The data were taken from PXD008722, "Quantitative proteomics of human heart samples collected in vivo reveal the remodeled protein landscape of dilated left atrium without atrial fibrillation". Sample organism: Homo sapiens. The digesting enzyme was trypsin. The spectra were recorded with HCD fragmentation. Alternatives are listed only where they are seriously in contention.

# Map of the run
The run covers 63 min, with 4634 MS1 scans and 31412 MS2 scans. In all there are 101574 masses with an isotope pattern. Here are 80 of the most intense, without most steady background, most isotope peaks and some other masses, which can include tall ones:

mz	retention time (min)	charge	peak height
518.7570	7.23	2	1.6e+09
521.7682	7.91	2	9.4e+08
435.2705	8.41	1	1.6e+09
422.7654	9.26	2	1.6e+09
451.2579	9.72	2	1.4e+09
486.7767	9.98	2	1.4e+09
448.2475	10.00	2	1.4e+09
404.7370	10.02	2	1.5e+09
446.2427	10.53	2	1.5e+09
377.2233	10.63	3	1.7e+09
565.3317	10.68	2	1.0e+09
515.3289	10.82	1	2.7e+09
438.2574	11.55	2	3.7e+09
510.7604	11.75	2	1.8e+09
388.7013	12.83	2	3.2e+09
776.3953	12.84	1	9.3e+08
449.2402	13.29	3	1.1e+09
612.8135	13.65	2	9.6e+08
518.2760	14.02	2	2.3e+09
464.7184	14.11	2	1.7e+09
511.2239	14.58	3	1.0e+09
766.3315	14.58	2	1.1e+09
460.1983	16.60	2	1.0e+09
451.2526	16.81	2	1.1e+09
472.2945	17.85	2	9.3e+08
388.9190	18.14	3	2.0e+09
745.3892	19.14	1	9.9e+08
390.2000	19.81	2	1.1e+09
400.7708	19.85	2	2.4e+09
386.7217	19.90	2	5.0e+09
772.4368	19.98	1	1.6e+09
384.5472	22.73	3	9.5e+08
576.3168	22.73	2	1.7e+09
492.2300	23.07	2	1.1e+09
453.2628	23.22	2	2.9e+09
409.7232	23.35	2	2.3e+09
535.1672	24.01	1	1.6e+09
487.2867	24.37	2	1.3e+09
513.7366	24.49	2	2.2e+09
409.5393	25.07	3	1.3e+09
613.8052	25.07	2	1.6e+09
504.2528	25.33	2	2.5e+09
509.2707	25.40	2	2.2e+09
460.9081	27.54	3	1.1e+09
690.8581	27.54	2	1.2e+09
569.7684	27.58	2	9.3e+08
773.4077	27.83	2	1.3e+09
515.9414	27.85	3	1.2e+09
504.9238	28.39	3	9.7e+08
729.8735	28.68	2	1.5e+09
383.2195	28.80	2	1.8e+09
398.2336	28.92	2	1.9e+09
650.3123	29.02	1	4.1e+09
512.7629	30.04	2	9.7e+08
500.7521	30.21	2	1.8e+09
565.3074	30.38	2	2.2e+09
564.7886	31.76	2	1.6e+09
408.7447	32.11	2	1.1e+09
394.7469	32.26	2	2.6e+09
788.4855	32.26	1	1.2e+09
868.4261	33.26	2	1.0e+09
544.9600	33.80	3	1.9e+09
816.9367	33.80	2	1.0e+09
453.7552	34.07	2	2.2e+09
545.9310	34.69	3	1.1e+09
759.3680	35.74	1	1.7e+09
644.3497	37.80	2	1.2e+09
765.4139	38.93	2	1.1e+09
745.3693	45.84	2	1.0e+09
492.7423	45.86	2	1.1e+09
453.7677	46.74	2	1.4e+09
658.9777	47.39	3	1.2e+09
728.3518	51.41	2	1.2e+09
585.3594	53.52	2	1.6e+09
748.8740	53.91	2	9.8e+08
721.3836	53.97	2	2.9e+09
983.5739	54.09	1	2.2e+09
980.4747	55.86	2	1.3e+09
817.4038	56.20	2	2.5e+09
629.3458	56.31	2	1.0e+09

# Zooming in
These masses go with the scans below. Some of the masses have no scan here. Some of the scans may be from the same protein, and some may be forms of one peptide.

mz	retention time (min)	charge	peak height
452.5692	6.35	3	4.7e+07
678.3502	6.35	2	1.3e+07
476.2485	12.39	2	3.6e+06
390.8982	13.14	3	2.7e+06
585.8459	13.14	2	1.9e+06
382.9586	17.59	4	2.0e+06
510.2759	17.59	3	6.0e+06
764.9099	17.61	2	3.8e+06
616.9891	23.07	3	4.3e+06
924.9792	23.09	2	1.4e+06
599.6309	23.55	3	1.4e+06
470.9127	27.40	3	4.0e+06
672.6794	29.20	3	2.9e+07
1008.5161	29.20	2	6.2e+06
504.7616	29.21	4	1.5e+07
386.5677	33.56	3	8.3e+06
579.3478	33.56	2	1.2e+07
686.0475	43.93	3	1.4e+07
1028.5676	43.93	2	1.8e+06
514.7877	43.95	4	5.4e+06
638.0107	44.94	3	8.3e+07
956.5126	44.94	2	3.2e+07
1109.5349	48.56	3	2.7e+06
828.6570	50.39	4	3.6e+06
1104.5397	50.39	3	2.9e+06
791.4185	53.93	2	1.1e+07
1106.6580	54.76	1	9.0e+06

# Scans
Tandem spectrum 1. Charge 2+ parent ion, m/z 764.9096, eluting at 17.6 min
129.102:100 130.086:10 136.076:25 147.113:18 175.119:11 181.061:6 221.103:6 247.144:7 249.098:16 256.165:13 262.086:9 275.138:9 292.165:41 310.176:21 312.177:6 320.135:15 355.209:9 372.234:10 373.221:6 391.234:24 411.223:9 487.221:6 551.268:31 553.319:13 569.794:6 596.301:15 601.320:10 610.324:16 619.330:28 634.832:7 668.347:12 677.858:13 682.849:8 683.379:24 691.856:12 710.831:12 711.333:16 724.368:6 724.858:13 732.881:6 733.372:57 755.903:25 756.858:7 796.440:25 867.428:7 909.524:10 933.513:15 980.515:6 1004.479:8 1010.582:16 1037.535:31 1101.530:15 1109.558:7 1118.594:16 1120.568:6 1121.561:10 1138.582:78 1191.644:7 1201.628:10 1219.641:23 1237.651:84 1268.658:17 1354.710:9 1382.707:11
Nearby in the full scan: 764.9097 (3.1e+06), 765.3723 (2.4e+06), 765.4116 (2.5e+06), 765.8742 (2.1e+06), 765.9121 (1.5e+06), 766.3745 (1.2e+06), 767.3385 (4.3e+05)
Fragment matches: 129.102 (y1-H2O), 130.086 (y1-NH3), 136.076 (immonium Y), 147.113 (y1), 275.138 (b2-NH3), 292.165 (b2), 310.176 (y2), 373.221 (b3-H2O), 391.234 (b3), 411.223 (y3), 569.794 (y10++), 596.301 (y5), 601.320 (b11-H2O++), 610.324 (b11++), 619.330 (y11++), 682.849 (b12-H2O++), 683.379 (y12++), 691.856 (b12++), 711.333 (y6), 755.903 (p-H2O++), 867.428 (y7), 933.513 (b8), 980.515 (y8), 1037.535 (y9), 1118.594 (b10), 1120.568 (y10-H2O), 1121.561 (y10-NH3), 1138.582 (y10), 1191.644 (a11), 1201.628 (b11-H2O), 1219.641 (b11), 1237.651 (y11), 1354.710 (a12), 1382.707 (b12)
Leading candidate: YKVTGLRDGQTYK [0.99]
Protein: Titin (TTN, Q8WZ42)

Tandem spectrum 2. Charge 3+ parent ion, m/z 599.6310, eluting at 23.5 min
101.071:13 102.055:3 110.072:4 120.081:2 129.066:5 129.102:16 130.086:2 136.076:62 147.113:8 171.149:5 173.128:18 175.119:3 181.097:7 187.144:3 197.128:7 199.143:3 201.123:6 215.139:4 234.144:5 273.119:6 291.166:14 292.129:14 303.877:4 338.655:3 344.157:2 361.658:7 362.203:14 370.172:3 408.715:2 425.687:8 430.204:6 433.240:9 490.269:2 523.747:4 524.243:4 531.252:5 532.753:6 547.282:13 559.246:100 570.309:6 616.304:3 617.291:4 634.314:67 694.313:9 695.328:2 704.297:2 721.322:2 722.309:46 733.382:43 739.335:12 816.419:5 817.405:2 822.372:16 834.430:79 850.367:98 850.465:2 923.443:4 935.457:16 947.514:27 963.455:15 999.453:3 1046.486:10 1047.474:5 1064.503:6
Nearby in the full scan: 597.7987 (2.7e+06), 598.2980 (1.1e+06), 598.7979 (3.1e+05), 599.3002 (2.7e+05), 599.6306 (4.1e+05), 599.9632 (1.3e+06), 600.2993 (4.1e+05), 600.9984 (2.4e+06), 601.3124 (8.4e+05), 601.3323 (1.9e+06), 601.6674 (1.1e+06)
Fragment matches: 101.071 (immonium Q), 102.055 (immonium E), 129.066 (int AG), 129.102 (y1-H2O), 130.086 (y1-NH3), 136.076 (immonium Y), 147.113 (y1), 173.128 (int TV-CO), 187.144 (int IT-CO), 197.128 (int IT-H2O), 201.123 (int TV), 215.139 (int IT), 234.144 (y2), 273.119 (int SNA), 291.166 (y3), 292.129 (int YQ), 344.157 (int SNAA), 361.658 (b6++), 362.203 (y4), 408.715 (y9-H2O++), 425.687 (b7++), 430.204 (b4), 433.240 (y5), 523.747 (b9-H2O++), 524.243 (b9-NH3++), 531.252 (a5), 532.753 (b9++), 547.282 (y6), 559.246 (b5), 616.304 (y7-H2O), 617.291 (y7-NH3), 634.314 (y7), 694.313 (a6), 704.297 (b6-H2O), 722.309 (b6), 733.382 (y8), 816.419 (y9-H2O), 817.405 (y9-NH3), 822.372 (a7), 834.430 (y9), 850.367 (b7), 935.457 (a8), 947.514 (y10), 963.455 (b8), 1046.486 (b9-H2O), 1047.474 (b9-NH3), 1064.503 (b9)
Leading candidate: RDTGEYQITVSNAAGSK [0.99]
Protein: Titin (TTN, Q8WZ42)

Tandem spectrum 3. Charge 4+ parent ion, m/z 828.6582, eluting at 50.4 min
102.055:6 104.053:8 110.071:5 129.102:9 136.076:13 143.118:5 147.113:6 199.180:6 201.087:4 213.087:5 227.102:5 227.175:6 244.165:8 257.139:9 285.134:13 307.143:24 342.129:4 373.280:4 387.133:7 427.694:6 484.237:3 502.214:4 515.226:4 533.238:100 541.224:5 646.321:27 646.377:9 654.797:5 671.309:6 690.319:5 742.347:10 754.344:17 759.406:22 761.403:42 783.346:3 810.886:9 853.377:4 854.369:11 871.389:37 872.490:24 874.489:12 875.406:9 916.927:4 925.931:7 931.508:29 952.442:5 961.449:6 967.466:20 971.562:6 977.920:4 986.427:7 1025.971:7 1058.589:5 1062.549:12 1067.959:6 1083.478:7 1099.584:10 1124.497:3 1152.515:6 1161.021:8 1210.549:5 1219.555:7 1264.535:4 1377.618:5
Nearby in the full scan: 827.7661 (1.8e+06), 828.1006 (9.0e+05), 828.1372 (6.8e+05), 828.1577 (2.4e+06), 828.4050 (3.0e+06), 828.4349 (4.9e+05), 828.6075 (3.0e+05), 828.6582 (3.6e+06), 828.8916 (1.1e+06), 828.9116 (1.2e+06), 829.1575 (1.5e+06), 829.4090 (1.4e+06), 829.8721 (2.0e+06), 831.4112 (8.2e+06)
Fragment matches: 102.055 (immonium E), 104.053 (immonium M), 110.071 (immonium H), 129.102 (y1-H2O), 147.113 (y1), 199.180 (int II-CO), 201.087 (int AE), 227.102 (int PE), 227.175 (int II), 307.143 (y2), 342.129 (int PED), 387.133 (int PEC[+57.0215]), 427.694 (b8++), 484.237 (b9++), 515.226 (y4-H2O), 533.238 (y4), 541.224 (int PEDAQ), 646.321 (y5), 654.797 (b12++), 690.319 (b13++), 754.344 (b14++), 759.406 (y6), 810.886 (b15++), 872.490 (y7), 875.406 (b16++), 916.927 (b17-H2O++), 925.931 (b17++), 952.442 (b18-H2O++), 961.449 (b18++), 967.466 (b9), 971.562 (y8), 1025.971 (b19++), 1058.589 (y9), 1161.021 (b22-H2O++), 1210.549 (b23-H2O++), 1219.555 (b23++)
Leading candidate: AMKDGVHDIPEDAQLETAENSSVIIIPEC[+57.0215]K with an M+2 precursor [0.98]
Protein: Titin (TTN, Q8WZ42)

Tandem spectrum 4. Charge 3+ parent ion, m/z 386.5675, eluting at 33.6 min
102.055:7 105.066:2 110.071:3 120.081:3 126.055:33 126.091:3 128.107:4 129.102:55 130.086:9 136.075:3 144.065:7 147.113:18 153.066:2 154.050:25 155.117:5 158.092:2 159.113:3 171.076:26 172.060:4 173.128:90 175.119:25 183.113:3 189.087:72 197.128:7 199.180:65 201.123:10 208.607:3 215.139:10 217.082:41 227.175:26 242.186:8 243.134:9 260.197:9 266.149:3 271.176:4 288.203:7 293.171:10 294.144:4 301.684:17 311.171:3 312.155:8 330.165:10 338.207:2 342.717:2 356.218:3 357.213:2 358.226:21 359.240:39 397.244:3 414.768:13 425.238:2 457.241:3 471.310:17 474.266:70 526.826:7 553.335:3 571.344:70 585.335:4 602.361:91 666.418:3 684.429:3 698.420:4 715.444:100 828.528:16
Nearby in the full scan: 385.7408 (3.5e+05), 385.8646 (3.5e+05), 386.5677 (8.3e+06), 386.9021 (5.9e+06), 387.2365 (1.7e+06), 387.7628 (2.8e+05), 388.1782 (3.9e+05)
Fragment matches: 102.055 (immonium E), 158.092 (y1-NH3), 175.119 (y1), 189.087 (a2), 199.180 (int LI-CO), 215.139 (int EL-CO), 217.082 (b2), 227.175 (int LI), 242.186 (int IK), 243.134 (int EL), 271.176 (y2-NH3), 288.203 (y2), 293.171 (y5-NH3++), 301.684 (y5++), 312.155 (b3-H2O), 330.165 (b3), 338.207 (int ELI-H2O), 342.717 (b6++), 356.218 (int ELI), 357.213 (int IKD), 358.226 (y6++), 359.240 (y3), 414.768 (y7++), 425.238 (b4-H2O), 457.241 (y4-NH3), 471.310 (y8++), 474.266 (y4), 526.826 (y9-H2O++), 585.335 (y5-NH3), 602.361 (y5), 666.418 (b6-H2O), 684.429 (b6), 698.420 (y6-NH3), 715.444 (y6), 828.528 (y7)
Leading candidate: SELIIKDALR [0.99]
Protein: Titin (TTN, Q8WZ42)

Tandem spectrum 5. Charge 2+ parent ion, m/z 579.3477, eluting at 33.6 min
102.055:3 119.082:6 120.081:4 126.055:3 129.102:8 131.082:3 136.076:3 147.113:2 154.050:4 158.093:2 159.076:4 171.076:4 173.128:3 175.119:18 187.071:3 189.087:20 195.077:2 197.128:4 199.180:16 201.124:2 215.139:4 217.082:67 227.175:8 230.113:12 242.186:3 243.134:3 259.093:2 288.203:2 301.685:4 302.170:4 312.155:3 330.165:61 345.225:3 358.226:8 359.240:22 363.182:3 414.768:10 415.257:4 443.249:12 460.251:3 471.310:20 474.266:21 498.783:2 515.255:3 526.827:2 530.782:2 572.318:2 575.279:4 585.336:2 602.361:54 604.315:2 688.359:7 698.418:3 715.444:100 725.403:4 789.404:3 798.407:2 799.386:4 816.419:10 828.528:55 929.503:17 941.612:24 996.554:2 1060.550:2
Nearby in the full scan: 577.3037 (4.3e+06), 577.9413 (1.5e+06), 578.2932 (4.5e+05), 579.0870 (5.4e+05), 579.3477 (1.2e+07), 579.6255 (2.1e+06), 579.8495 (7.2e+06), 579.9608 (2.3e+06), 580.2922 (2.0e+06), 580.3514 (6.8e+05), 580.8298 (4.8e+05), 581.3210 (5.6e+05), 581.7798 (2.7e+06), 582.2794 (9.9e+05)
The same neutral mass as scan 4, at another charge and at about the same time. Shared peaks include scan 4's y4, y5, y5++, y6, y6++, y7, y7++ and y8++.
Fragment matches: 102.055 (immonium E), 158.093 (y1-NH3), 159.076 (int DA-CO), 175.119 (y1), 187.071 (int DA), 189.087 (a2), 199.180 (int LI-CO), 215.139 (int EL-CO), 217.082 (b2), 227.175 (int LI), 242.186 (int IK), 243.134 (int EL), 288.203 (y2), 301.685 (y5++), 302.170 (a3), 312.155 (b3-H2O), 330.165 (b3), 358.226 (y6++), 359.240 (y3), 414.768 (y7++), 415.257 (a4), 443.249 (b4), 471.310 (y8++), 474.266 (y4), 526.827 (y9-H2O++), 585.336 (y5-NH3), 602.361 (y5), 698.418 (y6-NH3), 715.444 (y6), 828.528 (y7), 941.612 (y8)
Leading candidate: SELIIKDALR [0.99]
Protein: Titin (TTN, Q8WZ42)

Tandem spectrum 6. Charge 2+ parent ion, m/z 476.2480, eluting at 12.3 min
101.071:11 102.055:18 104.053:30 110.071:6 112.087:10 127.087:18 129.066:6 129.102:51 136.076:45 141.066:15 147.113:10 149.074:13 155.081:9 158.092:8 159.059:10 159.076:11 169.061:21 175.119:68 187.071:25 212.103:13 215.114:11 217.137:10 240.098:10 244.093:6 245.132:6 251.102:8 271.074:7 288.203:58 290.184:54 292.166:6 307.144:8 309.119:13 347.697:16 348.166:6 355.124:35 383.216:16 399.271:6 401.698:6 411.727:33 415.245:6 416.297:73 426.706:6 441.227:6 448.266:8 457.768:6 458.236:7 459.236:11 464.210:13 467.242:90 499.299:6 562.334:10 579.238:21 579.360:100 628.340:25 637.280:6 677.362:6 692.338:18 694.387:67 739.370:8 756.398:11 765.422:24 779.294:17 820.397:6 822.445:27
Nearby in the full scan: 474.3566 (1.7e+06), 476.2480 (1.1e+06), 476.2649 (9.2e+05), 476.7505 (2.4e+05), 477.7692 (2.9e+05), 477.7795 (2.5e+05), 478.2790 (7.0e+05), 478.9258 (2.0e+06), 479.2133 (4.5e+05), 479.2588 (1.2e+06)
Fragment matches: 101.071 (int GA-CO), 102.055 (a1), 112.087 (immonium R-NH3), 129.066 (int GA), 136.076 (immonium Y), 158.092 (y1-NH3), 159.076 (a2), 169.061 (b2-H2O), 175.119 (y1), 187.071 (b2), 240.098 (b3-H2O), 244.093 (int GAD), 288.203 (y2), 290.184 (y4++), 292.166 (int YK), 347.697 (y5++), 355.124 (b4-H2O), 383.216 (y6++), 399.271 (y3-NH3), 411.727 (y7++), 416.297 (y3), 467.242 (p-H2O++), 562.334 (y4-NH3), 579.360 (y4), 677.362 (y5-NH3), 694.387 (y5), 765.422 (y6), 822.445 (y7)
Leading candidate: EGADYKLR [0.99]
Protein: Titin (TTN, Q8WZ42)

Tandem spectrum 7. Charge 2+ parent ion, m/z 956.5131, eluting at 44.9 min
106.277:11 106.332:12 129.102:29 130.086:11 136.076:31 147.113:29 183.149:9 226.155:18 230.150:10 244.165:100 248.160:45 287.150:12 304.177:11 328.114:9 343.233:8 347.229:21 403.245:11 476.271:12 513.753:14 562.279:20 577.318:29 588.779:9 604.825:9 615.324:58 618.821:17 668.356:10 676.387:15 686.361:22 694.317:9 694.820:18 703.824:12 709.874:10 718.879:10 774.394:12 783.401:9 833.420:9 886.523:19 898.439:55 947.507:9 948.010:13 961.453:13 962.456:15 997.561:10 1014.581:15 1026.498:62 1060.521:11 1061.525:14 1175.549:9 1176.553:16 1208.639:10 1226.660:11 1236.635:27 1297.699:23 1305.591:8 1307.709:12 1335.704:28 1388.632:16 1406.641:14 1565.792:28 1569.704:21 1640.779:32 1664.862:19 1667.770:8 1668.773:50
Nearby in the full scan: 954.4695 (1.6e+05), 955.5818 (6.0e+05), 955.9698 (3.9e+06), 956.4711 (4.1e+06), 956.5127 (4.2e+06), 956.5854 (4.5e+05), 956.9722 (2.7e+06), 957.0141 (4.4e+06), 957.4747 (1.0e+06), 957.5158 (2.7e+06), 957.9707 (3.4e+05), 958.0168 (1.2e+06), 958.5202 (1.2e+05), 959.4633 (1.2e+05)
Fragment matches: 129.102 (y1-H2O), 130.086 (y1-NH3), 147.113 (y1), 230.150 (y2-H2O), 248.160 (y2), 287.150 (b2-NH3), 304.177 (b2), 347.229 (y3), 403.245 (b3), 476.271 (y4), 513.753 (b9++), 562.279 (b10++), 577.318 (y5), 604.825 (y11-H2O++), 615.324 (b5), 618.821 (b11++), 668.356 (b12++), 676.387 (y6), 686.361 (b6), 709.874 (b13-H2O++), 718.879 (b13++), 774.394 (b14-H2O++), 886.523 (y8), 898.439 (b8), 947.507 (p-H2O++), 948.010 (p-H2O++ 13C), 997.561 (y9-NH3), 1014.581 (y9), 1026.498 (b9), 1208.639 (y11-H2O), 1226.660 (y11), 1236.635 (b11), 1297.699 (y12), 1307.709 (a12), 1335.704 (b12), 1565.792 (b14), 1664.862 (b15)
Leading candidate: FRVPDAPDQPIVTEVTK [0.99]
Protein: Titin (TTN, Q8WZ42)

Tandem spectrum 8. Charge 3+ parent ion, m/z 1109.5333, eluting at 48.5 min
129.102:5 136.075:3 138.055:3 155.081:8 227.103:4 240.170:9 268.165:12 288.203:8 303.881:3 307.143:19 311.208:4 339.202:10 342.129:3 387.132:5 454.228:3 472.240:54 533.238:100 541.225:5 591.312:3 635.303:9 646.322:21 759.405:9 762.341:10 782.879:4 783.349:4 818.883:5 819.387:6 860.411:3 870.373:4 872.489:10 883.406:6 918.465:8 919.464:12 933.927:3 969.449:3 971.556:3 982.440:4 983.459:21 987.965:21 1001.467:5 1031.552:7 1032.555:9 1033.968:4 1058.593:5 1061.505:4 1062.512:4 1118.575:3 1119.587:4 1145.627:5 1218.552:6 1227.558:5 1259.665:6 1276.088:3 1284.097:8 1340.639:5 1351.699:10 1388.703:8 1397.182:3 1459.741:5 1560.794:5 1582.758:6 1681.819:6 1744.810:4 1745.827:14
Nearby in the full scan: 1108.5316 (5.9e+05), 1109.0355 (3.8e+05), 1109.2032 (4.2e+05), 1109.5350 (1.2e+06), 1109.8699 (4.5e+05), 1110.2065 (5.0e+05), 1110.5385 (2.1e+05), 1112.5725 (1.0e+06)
Fragment matches: 129.102 (y1-H2O), 155.081 (b2-CH4SO), 227.103 (int PE), 307.143 (y2), 342.129 (int PED), 387.132 (int PEC[+57.0215]), 472.240 (int QLET), 533.238 (y4), 541.225 (int PEDAQ), 646.322 (y5), 759.405 (y6), 762.341 (b14++), 818.883 (b15++), 819.387 (b15++ 13C), 870.373 (b8), 872.489 (y7), 883.406 (b16++), 919.464 (b9-CH4SO), 933.927 (b17++), 969.449 (b18++), 971.556 (y8), 983.459 (b9), 1033.968 (b19++), 1058.593 (y9), 1145.627 (y10), 1218.552 (b23-H2O++), 1227.558 (b23++), 1259.665 (y11), 1284.097 (b24++), 1340.639 (b25++), 1388.703 (y12), 1397.182 (b26++), 1459.741 (y13), 1560.794 (y14)
Leading candidate: AM[+15.9949]KDGVHDIPEDAQLETAENSSVIIIPEC[+57.0215]K with an M+1 precursor [0.95]
Protein: Titin (TTN, Q8WZ42)

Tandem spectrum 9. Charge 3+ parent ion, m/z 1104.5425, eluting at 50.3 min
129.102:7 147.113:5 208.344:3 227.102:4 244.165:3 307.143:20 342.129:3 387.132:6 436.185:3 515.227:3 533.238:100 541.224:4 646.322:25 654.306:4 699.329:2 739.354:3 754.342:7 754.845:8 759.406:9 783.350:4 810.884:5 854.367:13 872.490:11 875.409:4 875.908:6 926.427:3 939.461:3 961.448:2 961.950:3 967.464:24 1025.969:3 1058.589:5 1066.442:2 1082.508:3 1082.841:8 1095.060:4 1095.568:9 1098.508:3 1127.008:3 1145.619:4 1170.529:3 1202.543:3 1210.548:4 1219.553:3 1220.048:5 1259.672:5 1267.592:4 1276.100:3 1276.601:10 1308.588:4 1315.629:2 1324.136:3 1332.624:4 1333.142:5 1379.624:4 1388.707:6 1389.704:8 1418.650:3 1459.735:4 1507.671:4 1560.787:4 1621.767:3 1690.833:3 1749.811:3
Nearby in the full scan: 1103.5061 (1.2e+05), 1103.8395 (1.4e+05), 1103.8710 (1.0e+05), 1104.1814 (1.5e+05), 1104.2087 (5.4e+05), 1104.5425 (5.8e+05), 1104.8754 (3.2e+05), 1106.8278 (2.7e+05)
Fragment matches: 129.102 (y1-H2O), 147.113 (y1), 227.102 (int PE), 307.143 (y2), 342.129 (int PED), 387.132 (int PEC[+57.0215]), 436.185 (y3), 515.227 (y4-H2O), 533.238 (y4), 541.224 (int PEDAQ), 646.322 (y5), 654.306 (int PEDAQL), 739.354 (b7), 754.342 (b14++), 754.845 (b14++ 13C), 759.406 (y6), 810.884 (b15++), 872.490 (y7), 875.409 (b16++), 875.908 (b16++ 13C), 961.448 (b18++), 961.950 (b18++ 13C), 967.464 (b9), 1025.969 (b19++), 1058.589 (y9), 1145.619 (y10), 1210.548 (b23-H2O++), 1219.553 (b23++), 1220.048 (b23++ 13C), 1259.672 (y11), 1267.592 (b24-NH3++), 1276.100 (b24++), 1276.601 (b24++ 13C), 1308.588 (b12), 1324.136 (b25-NH3++), 1379.624 (b13), 1388.707 (y12), 1389.704 (y12 13C), 1459.735 (y13), 1507.671 (b14), 1560.787 (y14), 1749.811 (b16)
Leading candidate: AMKDGVHDIPEDAQLETAENSSVIIIPEC[+57.0215]K with an M+2 precursor [0.99]
Protein: Titin (TTN, Q8WZ42)

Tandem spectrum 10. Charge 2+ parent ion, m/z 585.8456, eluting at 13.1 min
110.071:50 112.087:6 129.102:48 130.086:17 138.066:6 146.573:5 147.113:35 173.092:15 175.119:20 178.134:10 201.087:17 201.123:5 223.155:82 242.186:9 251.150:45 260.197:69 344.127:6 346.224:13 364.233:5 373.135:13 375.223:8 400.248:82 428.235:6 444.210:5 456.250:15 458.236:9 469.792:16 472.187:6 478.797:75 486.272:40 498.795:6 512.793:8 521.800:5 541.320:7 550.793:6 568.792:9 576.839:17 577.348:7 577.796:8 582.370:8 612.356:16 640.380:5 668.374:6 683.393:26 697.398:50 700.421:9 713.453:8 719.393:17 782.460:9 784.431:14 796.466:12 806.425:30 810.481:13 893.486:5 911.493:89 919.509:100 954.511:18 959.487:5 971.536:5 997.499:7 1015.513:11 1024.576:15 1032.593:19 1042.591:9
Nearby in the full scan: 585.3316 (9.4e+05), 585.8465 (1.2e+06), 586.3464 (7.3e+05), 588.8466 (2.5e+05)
Fragment matches: 112.087 (immonium R-NH3), 129.102 (y1-H2O), 130.086 (y1-NH3), 147.113 (y1), 242.186 (y2-H2O), 260.197 (y2), 375.223 (y3), 456.250 (b8++), 458.236 (b4), 469.792 (y8-H2O++), 478.797 (y8++), 512.793 (b9++), 576.839 (p-H2O++), 640.380 (a6), 668.374 (b6), 713.453 (y6), 796.466 (b7), 893.486 (b8-H2O), 911.493 (b8), 1024.576 (b9)
Leading candidate: VN[+0.9840]SRPIKDLK [0.95]
Protein: Titin (TTN, Q8WZ42)

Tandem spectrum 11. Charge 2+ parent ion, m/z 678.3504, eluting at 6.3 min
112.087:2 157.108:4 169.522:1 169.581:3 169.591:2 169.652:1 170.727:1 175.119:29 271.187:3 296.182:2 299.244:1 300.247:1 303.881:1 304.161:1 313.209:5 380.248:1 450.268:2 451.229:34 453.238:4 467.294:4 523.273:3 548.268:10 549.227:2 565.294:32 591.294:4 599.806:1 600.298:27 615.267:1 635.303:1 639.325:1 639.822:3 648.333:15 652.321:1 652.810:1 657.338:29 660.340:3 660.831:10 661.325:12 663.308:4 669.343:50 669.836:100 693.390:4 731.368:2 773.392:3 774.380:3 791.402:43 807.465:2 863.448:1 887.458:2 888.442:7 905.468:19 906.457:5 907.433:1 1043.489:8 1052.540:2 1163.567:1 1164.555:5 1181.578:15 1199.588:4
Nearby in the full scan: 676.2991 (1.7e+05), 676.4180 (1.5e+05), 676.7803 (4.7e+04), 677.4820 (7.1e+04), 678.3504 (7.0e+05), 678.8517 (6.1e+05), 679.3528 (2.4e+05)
Fragment matches: 112.087 (immonium R-NH3), 157.108 (y1-H2O), 175.119 (y1), 296.182 (b2-NH3), 304.161 (y2), 313.209 (b2), 450.268 (b3), 451.229 (y3), 453.238 (b7++), 548.268 (b4-NH3), 549.227 (y4-NH3), 565.294 (b4), 591.294 (b9++), 600.298 (y9++), 663.308 (y5), 669.343 (p-H2O++), 669.836 (p-NH3++), 693.390 (b5), 773.392 (y6-H2O), 774.380 (y6-NH3), 791.402 (y6), 887.458 (b7-H2O), 888.442 (b7-NH3), 905.468 (b7), 1043.489 (y8), 1052.540 (b8), 1163.567 (b9-H2O), 1164.555 (b9-NH3), 1181.578 (b9), 1199.588 (y9)
Leading candidate: RRHDKPDFER [0.99]
Protein: Titin (TTN, Q8WZ42)

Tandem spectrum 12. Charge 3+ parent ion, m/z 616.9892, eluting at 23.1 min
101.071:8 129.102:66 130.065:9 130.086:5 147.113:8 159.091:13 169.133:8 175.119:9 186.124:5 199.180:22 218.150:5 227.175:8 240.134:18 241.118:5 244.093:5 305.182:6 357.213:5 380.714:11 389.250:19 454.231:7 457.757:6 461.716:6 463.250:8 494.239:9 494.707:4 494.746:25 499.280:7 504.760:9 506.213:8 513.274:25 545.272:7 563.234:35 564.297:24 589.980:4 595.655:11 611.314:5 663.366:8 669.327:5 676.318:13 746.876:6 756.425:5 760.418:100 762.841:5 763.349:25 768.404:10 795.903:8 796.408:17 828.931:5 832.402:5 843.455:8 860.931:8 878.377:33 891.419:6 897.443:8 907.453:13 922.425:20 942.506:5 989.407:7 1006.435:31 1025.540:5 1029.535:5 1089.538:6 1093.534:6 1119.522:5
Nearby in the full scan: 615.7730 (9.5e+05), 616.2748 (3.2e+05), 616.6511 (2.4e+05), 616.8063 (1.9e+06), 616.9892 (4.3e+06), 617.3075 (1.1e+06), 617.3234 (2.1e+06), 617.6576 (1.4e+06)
Fragment matches: 129.102 (y1-H2O), 130.086 (y1-NH3), 147.113 (y1), 159.091 (immonium W), 218.150 (y2), 240.134 (b2-H2O), 241.118 (b2-NH3), 305.182 (y3), 357.213 (b3), 380.714 (y8++), 454.231 (y9++), 463.250 (y5), 545.272 (b9++), 564.297 (y6), 595.655 (p-CH4SO+++), 611.314 (p-NH3+++), 663.366 (y7), 746.876 (y14++), 756.425 (b7), 760.418 (y8), 796.408 (y15++), 828.931 (y16-CH4SO++), 843.455 (y9-CH4SO), 860.931 (y16++), 907.453 (y9), 942.506 (b8), 1025.540 (b9-CH4SO), 1029.535 (y10-CH4SO), 1089.538 (b9), 1093.534 (y10)
Leading candidate: KEVGKDVWM[+15.9949]PVTSASAK [0.99]
Protein: Titin (TTN, Q8WZ42)
Probably mixed in: ILQDSLGGNC[+57.0215]R, 2+, precursor 616.81. Ions: 175.119 (y1), 227.175 (b2), 506.213 (y4), 563.234 (y5), 676.318 (y6), 763.349 (y7), 878.377 (y8), 1006.435 (y9), 1119.522 (y10)

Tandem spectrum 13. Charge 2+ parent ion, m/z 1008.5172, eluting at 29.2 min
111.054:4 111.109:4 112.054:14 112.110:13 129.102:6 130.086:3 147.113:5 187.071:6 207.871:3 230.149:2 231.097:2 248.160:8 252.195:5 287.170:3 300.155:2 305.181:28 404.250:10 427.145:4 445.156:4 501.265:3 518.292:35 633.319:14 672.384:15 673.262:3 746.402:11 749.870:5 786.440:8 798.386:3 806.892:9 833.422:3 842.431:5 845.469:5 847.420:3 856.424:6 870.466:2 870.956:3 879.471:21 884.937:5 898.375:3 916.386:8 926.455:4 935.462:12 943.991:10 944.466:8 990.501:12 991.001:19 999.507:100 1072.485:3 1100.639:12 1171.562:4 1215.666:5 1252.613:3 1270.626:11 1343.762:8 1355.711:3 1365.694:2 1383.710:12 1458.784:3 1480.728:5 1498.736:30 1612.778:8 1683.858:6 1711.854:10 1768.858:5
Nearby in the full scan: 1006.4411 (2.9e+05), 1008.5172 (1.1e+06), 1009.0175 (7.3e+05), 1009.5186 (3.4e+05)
Fragment matches: 129.102 (y1-H2O), 130.086 (y1-NH3), 147.113 (y1), 187.071 (int EG), 230.149 (y2-H2O), 231.097 (a2), 248.160 (y2), 287.170 (y3-H2O), 300.155 (int GEL), 305.181 (y3), 404.250 (y4), 427.145 (b4-H2O), 445.156 (b4), 501.265 (y5-NH3), 518.292 (y5), 633.319 (y6), 672.384 (y12++), 673.262 (b6), 746.402 (y7), 749.870 (b13++), 786.440 (y14++), 798.386 (b14-NH3++), 806.892 (b14++), 845.469 (y8), 847.420 (b15-H2O++), 856.424 (b15++), 870.466 (y16-H2O++), 870.956 (y16-NH3++), 879.471 (y16++), 884.937 (b16++), 898.375 (b8-H2O), 916.386 (b8), 926.455 (b17-H2O++), 935.462 (b17++), 943.991 (y17++), 999.507 (p-H2O++), 1072.485 (b9), 1100.639 (y10), 1171.562 (b10), 1215.666 (y11), 1252.613 (b11-H2O), 1270.626 (b11), 1343.762 (y12), 1355.711 (a12), 1365.694 (b12-H2O), 1383.710 (b12), 1458.784 (y13), 1480.728 (b13-H2O), 1498.736 (b13), 1612.778 (b14), 1683.858 (a15), 1711.854 (b15), 1768.858 (b16)
Leading candidate: EEGELDKDRVVIDNVGTK [0.99]
Protein: Titin (TTN, Q8WZ42)

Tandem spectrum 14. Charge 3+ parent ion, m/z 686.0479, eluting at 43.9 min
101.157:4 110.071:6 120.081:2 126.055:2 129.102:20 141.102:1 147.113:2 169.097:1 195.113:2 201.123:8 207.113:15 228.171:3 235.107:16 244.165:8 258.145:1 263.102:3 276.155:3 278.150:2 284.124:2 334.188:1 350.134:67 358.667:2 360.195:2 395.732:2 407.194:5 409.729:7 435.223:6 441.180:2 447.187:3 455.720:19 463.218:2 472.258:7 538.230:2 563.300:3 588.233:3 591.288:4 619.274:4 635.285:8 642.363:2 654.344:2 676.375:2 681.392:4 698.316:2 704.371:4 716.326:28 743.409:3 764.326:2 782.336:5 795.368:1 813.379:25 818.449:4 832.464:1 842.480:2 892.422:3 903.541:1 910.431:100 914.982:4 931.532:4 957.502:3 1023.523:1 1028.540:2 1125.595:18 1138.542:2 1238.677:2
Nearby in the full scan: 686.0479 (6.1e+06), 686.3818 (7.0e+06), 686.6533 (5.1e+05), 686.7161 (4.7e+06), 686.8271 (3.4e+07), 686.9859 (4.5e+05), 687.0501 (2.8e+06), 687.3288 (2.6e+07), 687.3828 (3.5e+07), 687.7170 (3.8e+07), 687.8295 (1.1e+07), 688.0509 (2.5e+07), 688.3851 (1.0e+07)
Fragment matches: 110.071 (immonium H), 129.102 (y1-H2O), 141.102 (b3-H2O++), 147.113 (y1), 228.171 (b2), 244.165 (y2), 409.729 (b8++), 472.258 (y4), 563.300 (y11++), 642.363 (y6), 681.392 (b7), 743.409 (y7), 818.449 (b8), 832.464 (b17-H2O++), 842.480 (y8), 903.541 (a9), 914.982 (y18++), 931.532 (b9), 957.502 (y9), 1028.540 (y10), 1125.595 (y11), 1238.677 (y12)
Leading candidate: VKAGEPVHIPADVTGLPMPK [0.99]
Protein: Titin (TTN, Q8WZ42)
Probably mixed in: SFDIPPPPMDEK, 2+, precursor 686.83. Ions: 235.107 (b2), 276.155 (y2), 350.134 (b3), 463.218 (b4), 619.274 (y5), 716.326 (y6), 813.379 (y7), 910.431 (y8), 1138.542 (y10)

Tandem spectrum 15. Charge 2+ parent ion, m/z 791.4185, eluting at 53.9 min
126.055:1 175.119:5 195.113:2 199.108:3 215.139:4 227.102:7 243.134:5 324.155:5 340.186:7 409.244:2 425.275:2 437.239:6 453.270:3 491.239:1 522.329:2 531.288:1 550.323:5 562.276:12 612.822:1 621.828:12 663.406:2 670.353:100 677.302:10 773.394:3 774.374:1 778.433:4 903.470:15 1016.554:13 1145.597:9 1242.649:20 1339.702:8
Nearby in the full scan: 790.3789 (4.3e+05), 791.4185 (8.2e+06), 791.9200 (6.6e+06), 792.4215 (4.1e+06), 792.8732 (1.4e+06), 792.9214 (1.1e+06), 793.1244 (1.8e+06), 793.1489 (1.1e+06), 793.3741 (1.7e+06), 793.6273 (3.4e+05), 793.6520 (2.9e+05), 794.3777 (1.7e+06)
Fragment matches: 175.119 (y1), 195.113 (int PP), 199.108 (int EP-CO), 215.139 (a2), 227.102 (int EP), 243.134 (b2), 324.155 (int EPP), 340.186 (b3), 409.244 (a4), 437.239 (b4), 453.270 (int PELI), 491.239 (y4), 550.323 (int PPELI), 562.276 (y5), 612.822 (y11-H2O++), 621.828 (y11++), 663.406 (int PPELIL), 670.353 (y12++), 677.302 (y6), 903.470 (y8), 1016.554 (y9), 1145.597 (y10), 1242.649 (y11), 1339.702 (y12)
Leading candidate: LEPPELILDANMAR [0.99]
Protein: Titin (TTN, Q8WZ42)

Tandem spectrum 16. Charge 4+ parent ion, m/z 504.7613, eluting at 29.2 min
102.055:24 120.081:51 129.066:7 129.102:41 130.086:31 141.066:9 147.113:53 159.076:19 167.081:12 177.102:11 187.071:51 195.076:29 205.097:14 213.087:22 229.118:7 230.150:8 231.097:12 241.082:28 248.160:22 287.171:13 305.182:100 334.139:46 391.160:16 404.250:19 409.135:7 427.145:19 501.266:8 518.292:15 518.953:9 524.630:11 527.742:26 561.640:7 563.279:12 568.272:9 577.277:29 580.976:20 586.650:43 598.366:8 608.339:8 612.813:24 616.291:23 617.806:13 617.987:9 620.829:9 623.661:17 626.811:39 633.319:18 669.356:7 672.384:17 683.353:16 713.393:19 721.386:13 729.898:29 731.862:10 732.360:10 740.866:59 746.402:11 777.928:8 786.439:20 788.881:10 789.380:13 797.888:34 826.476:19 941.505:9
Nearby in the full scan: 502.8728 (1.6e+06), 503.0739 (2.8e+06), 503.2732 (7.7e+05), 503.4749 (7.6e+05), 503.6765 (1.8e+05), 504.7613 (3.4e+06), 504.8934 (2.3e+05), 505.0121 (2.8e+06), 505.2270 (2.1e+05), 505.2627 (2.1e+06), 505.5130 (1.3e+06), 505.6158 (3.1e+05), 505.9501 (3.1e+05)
The same neutral mass as scan 13, at another charge and at about the same time. Shared peaks include that scan's y2, y3, y4, y5, y6, y7, y12++ and y14++.
Fragment matches: 102.055 (a1), 129.102 (y1-H2O), 130.086 (y1-NH3), 141.066 (int GT-H2O), 147.113 (y1), 159.076 (int GT), 187.071 (int EG), 229.118 (int LD), 230.150 (y2-H2O), 231.097 (a2), 241.082 (b2-H2O), 248.160 (y2), 287.171 (y3-H2O), 305.182 (y3), 404.250 (y4), 427.145 (b4-H2O), 501.266 (y5-NH3), 518.292 (y5), 524.630 (y14+++), 527.742 (b9-H2O++), 577.277 (b10-H2O++), 586.650 (y16+++), 608.339 (y11++), 616.291 (y6-NH3), 626.811 (b11-H2O++), 633.319 (y6), 672.384 (y12++), 683.353 (b12-H2O++), 721.386 (y13-NH3++), 729.898 (y13++), 740.866 (b13-H2O++), 746.402 (y7), 777.928 (y14-NH3++), 786.439 (y14++), 797.888 (b14-H2O++)
Leading candidate: EEGELDKDRVVIDNVGTK [0.99]
Protein: Titin (TTN, Q8WZ42)

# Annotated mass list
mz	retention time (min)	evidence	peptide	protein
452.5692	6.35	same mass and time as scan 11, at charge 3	RRHDKPDFER	TTN
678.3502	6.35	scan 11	RRHDKPDFER	TTN
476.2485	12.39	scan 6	EGADYKLR	TTN
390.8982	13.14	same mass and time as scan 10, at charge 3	VN[+0.9840]SRPIKDLK	TTN
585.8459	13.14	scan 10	VN[+0.9840]SRPIKDLK	TTN
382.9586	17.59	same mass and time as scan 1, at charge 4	YKVTGLRDGQTYK	TTN
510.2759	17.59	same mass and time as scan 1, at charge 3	YKVTGLRDGQTYK	TTN
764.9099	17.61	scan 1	YKVTGLRDGQTYK	TTN
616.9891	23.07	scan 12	KEVGKDVWM[+15.9949]PVTSASAK	TTN
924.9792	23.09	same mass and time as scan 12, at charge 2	KEVGKDVWM[+15.9949]PVTSASAK	TTN
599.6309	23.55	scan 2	RDTGEYQITVSNAAGSK	TTN
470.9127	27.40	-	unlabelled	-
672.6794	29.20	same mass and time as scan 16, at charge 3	EEGELDKDRVVIDNVGTK	TTN
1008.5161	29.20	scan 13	EEGELDKDRVVIDNVGTK	TTN
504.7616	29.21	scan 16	EEGELDKDRVVIDNVGTK	TTN
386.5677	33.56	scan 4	SELIIKDALR	TTN
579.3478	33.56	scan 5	SELIIKDALR	TTN
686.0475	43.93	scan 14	VKAGEPVHIPADVTGLPMPK	TTN
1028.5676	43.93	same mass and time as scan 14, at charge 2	VKAGEPVHIPADVTGLPMPK	TTN
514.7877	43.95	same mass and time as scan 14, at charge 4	VKAGEPVHIPADVTGLPMPK	TTN
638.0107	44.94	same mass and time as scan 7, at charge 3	FRVPDAPDQPIVTEVTK	TTN
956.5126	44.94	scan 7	FRVPDAPDQPIVTEVTK	TTN
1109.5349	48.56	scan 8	AM[+15.9949]KDGVHDIPEDAQLETAENSSVIIIPEC[+57.0215]K with an M+1 precursor	TTN
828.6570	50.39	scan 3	AMKDGVHDIPEDAQLETAENSSVIIIPEC[+57.0215]K with an M+2 precursor	TTN
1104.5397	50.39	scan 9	AMKDGVHDIPEDAQLETAENSSVIIIPEC[+57.0215]K with an M+2 precursor	TTN
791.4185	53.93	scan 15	LEPPELILDANMAR	TTN
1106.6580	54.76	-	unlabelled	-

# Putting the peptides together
- Scans 1, 2, 3, 4, 5, 6, 7, 8, 9, 10, 11, 12, 13, 14, 15 and 16: 12 peptides of Titin (TTN, Q8WZ42). These scans cover residues 15261-15270, 15995-16002, 16068-16095, 16261-16270, 16337-16356, 16780-16809, 17879-17895, 17936-17952, 18101-18113, 18140-18153 and 18503-18519 of its 34350 residues.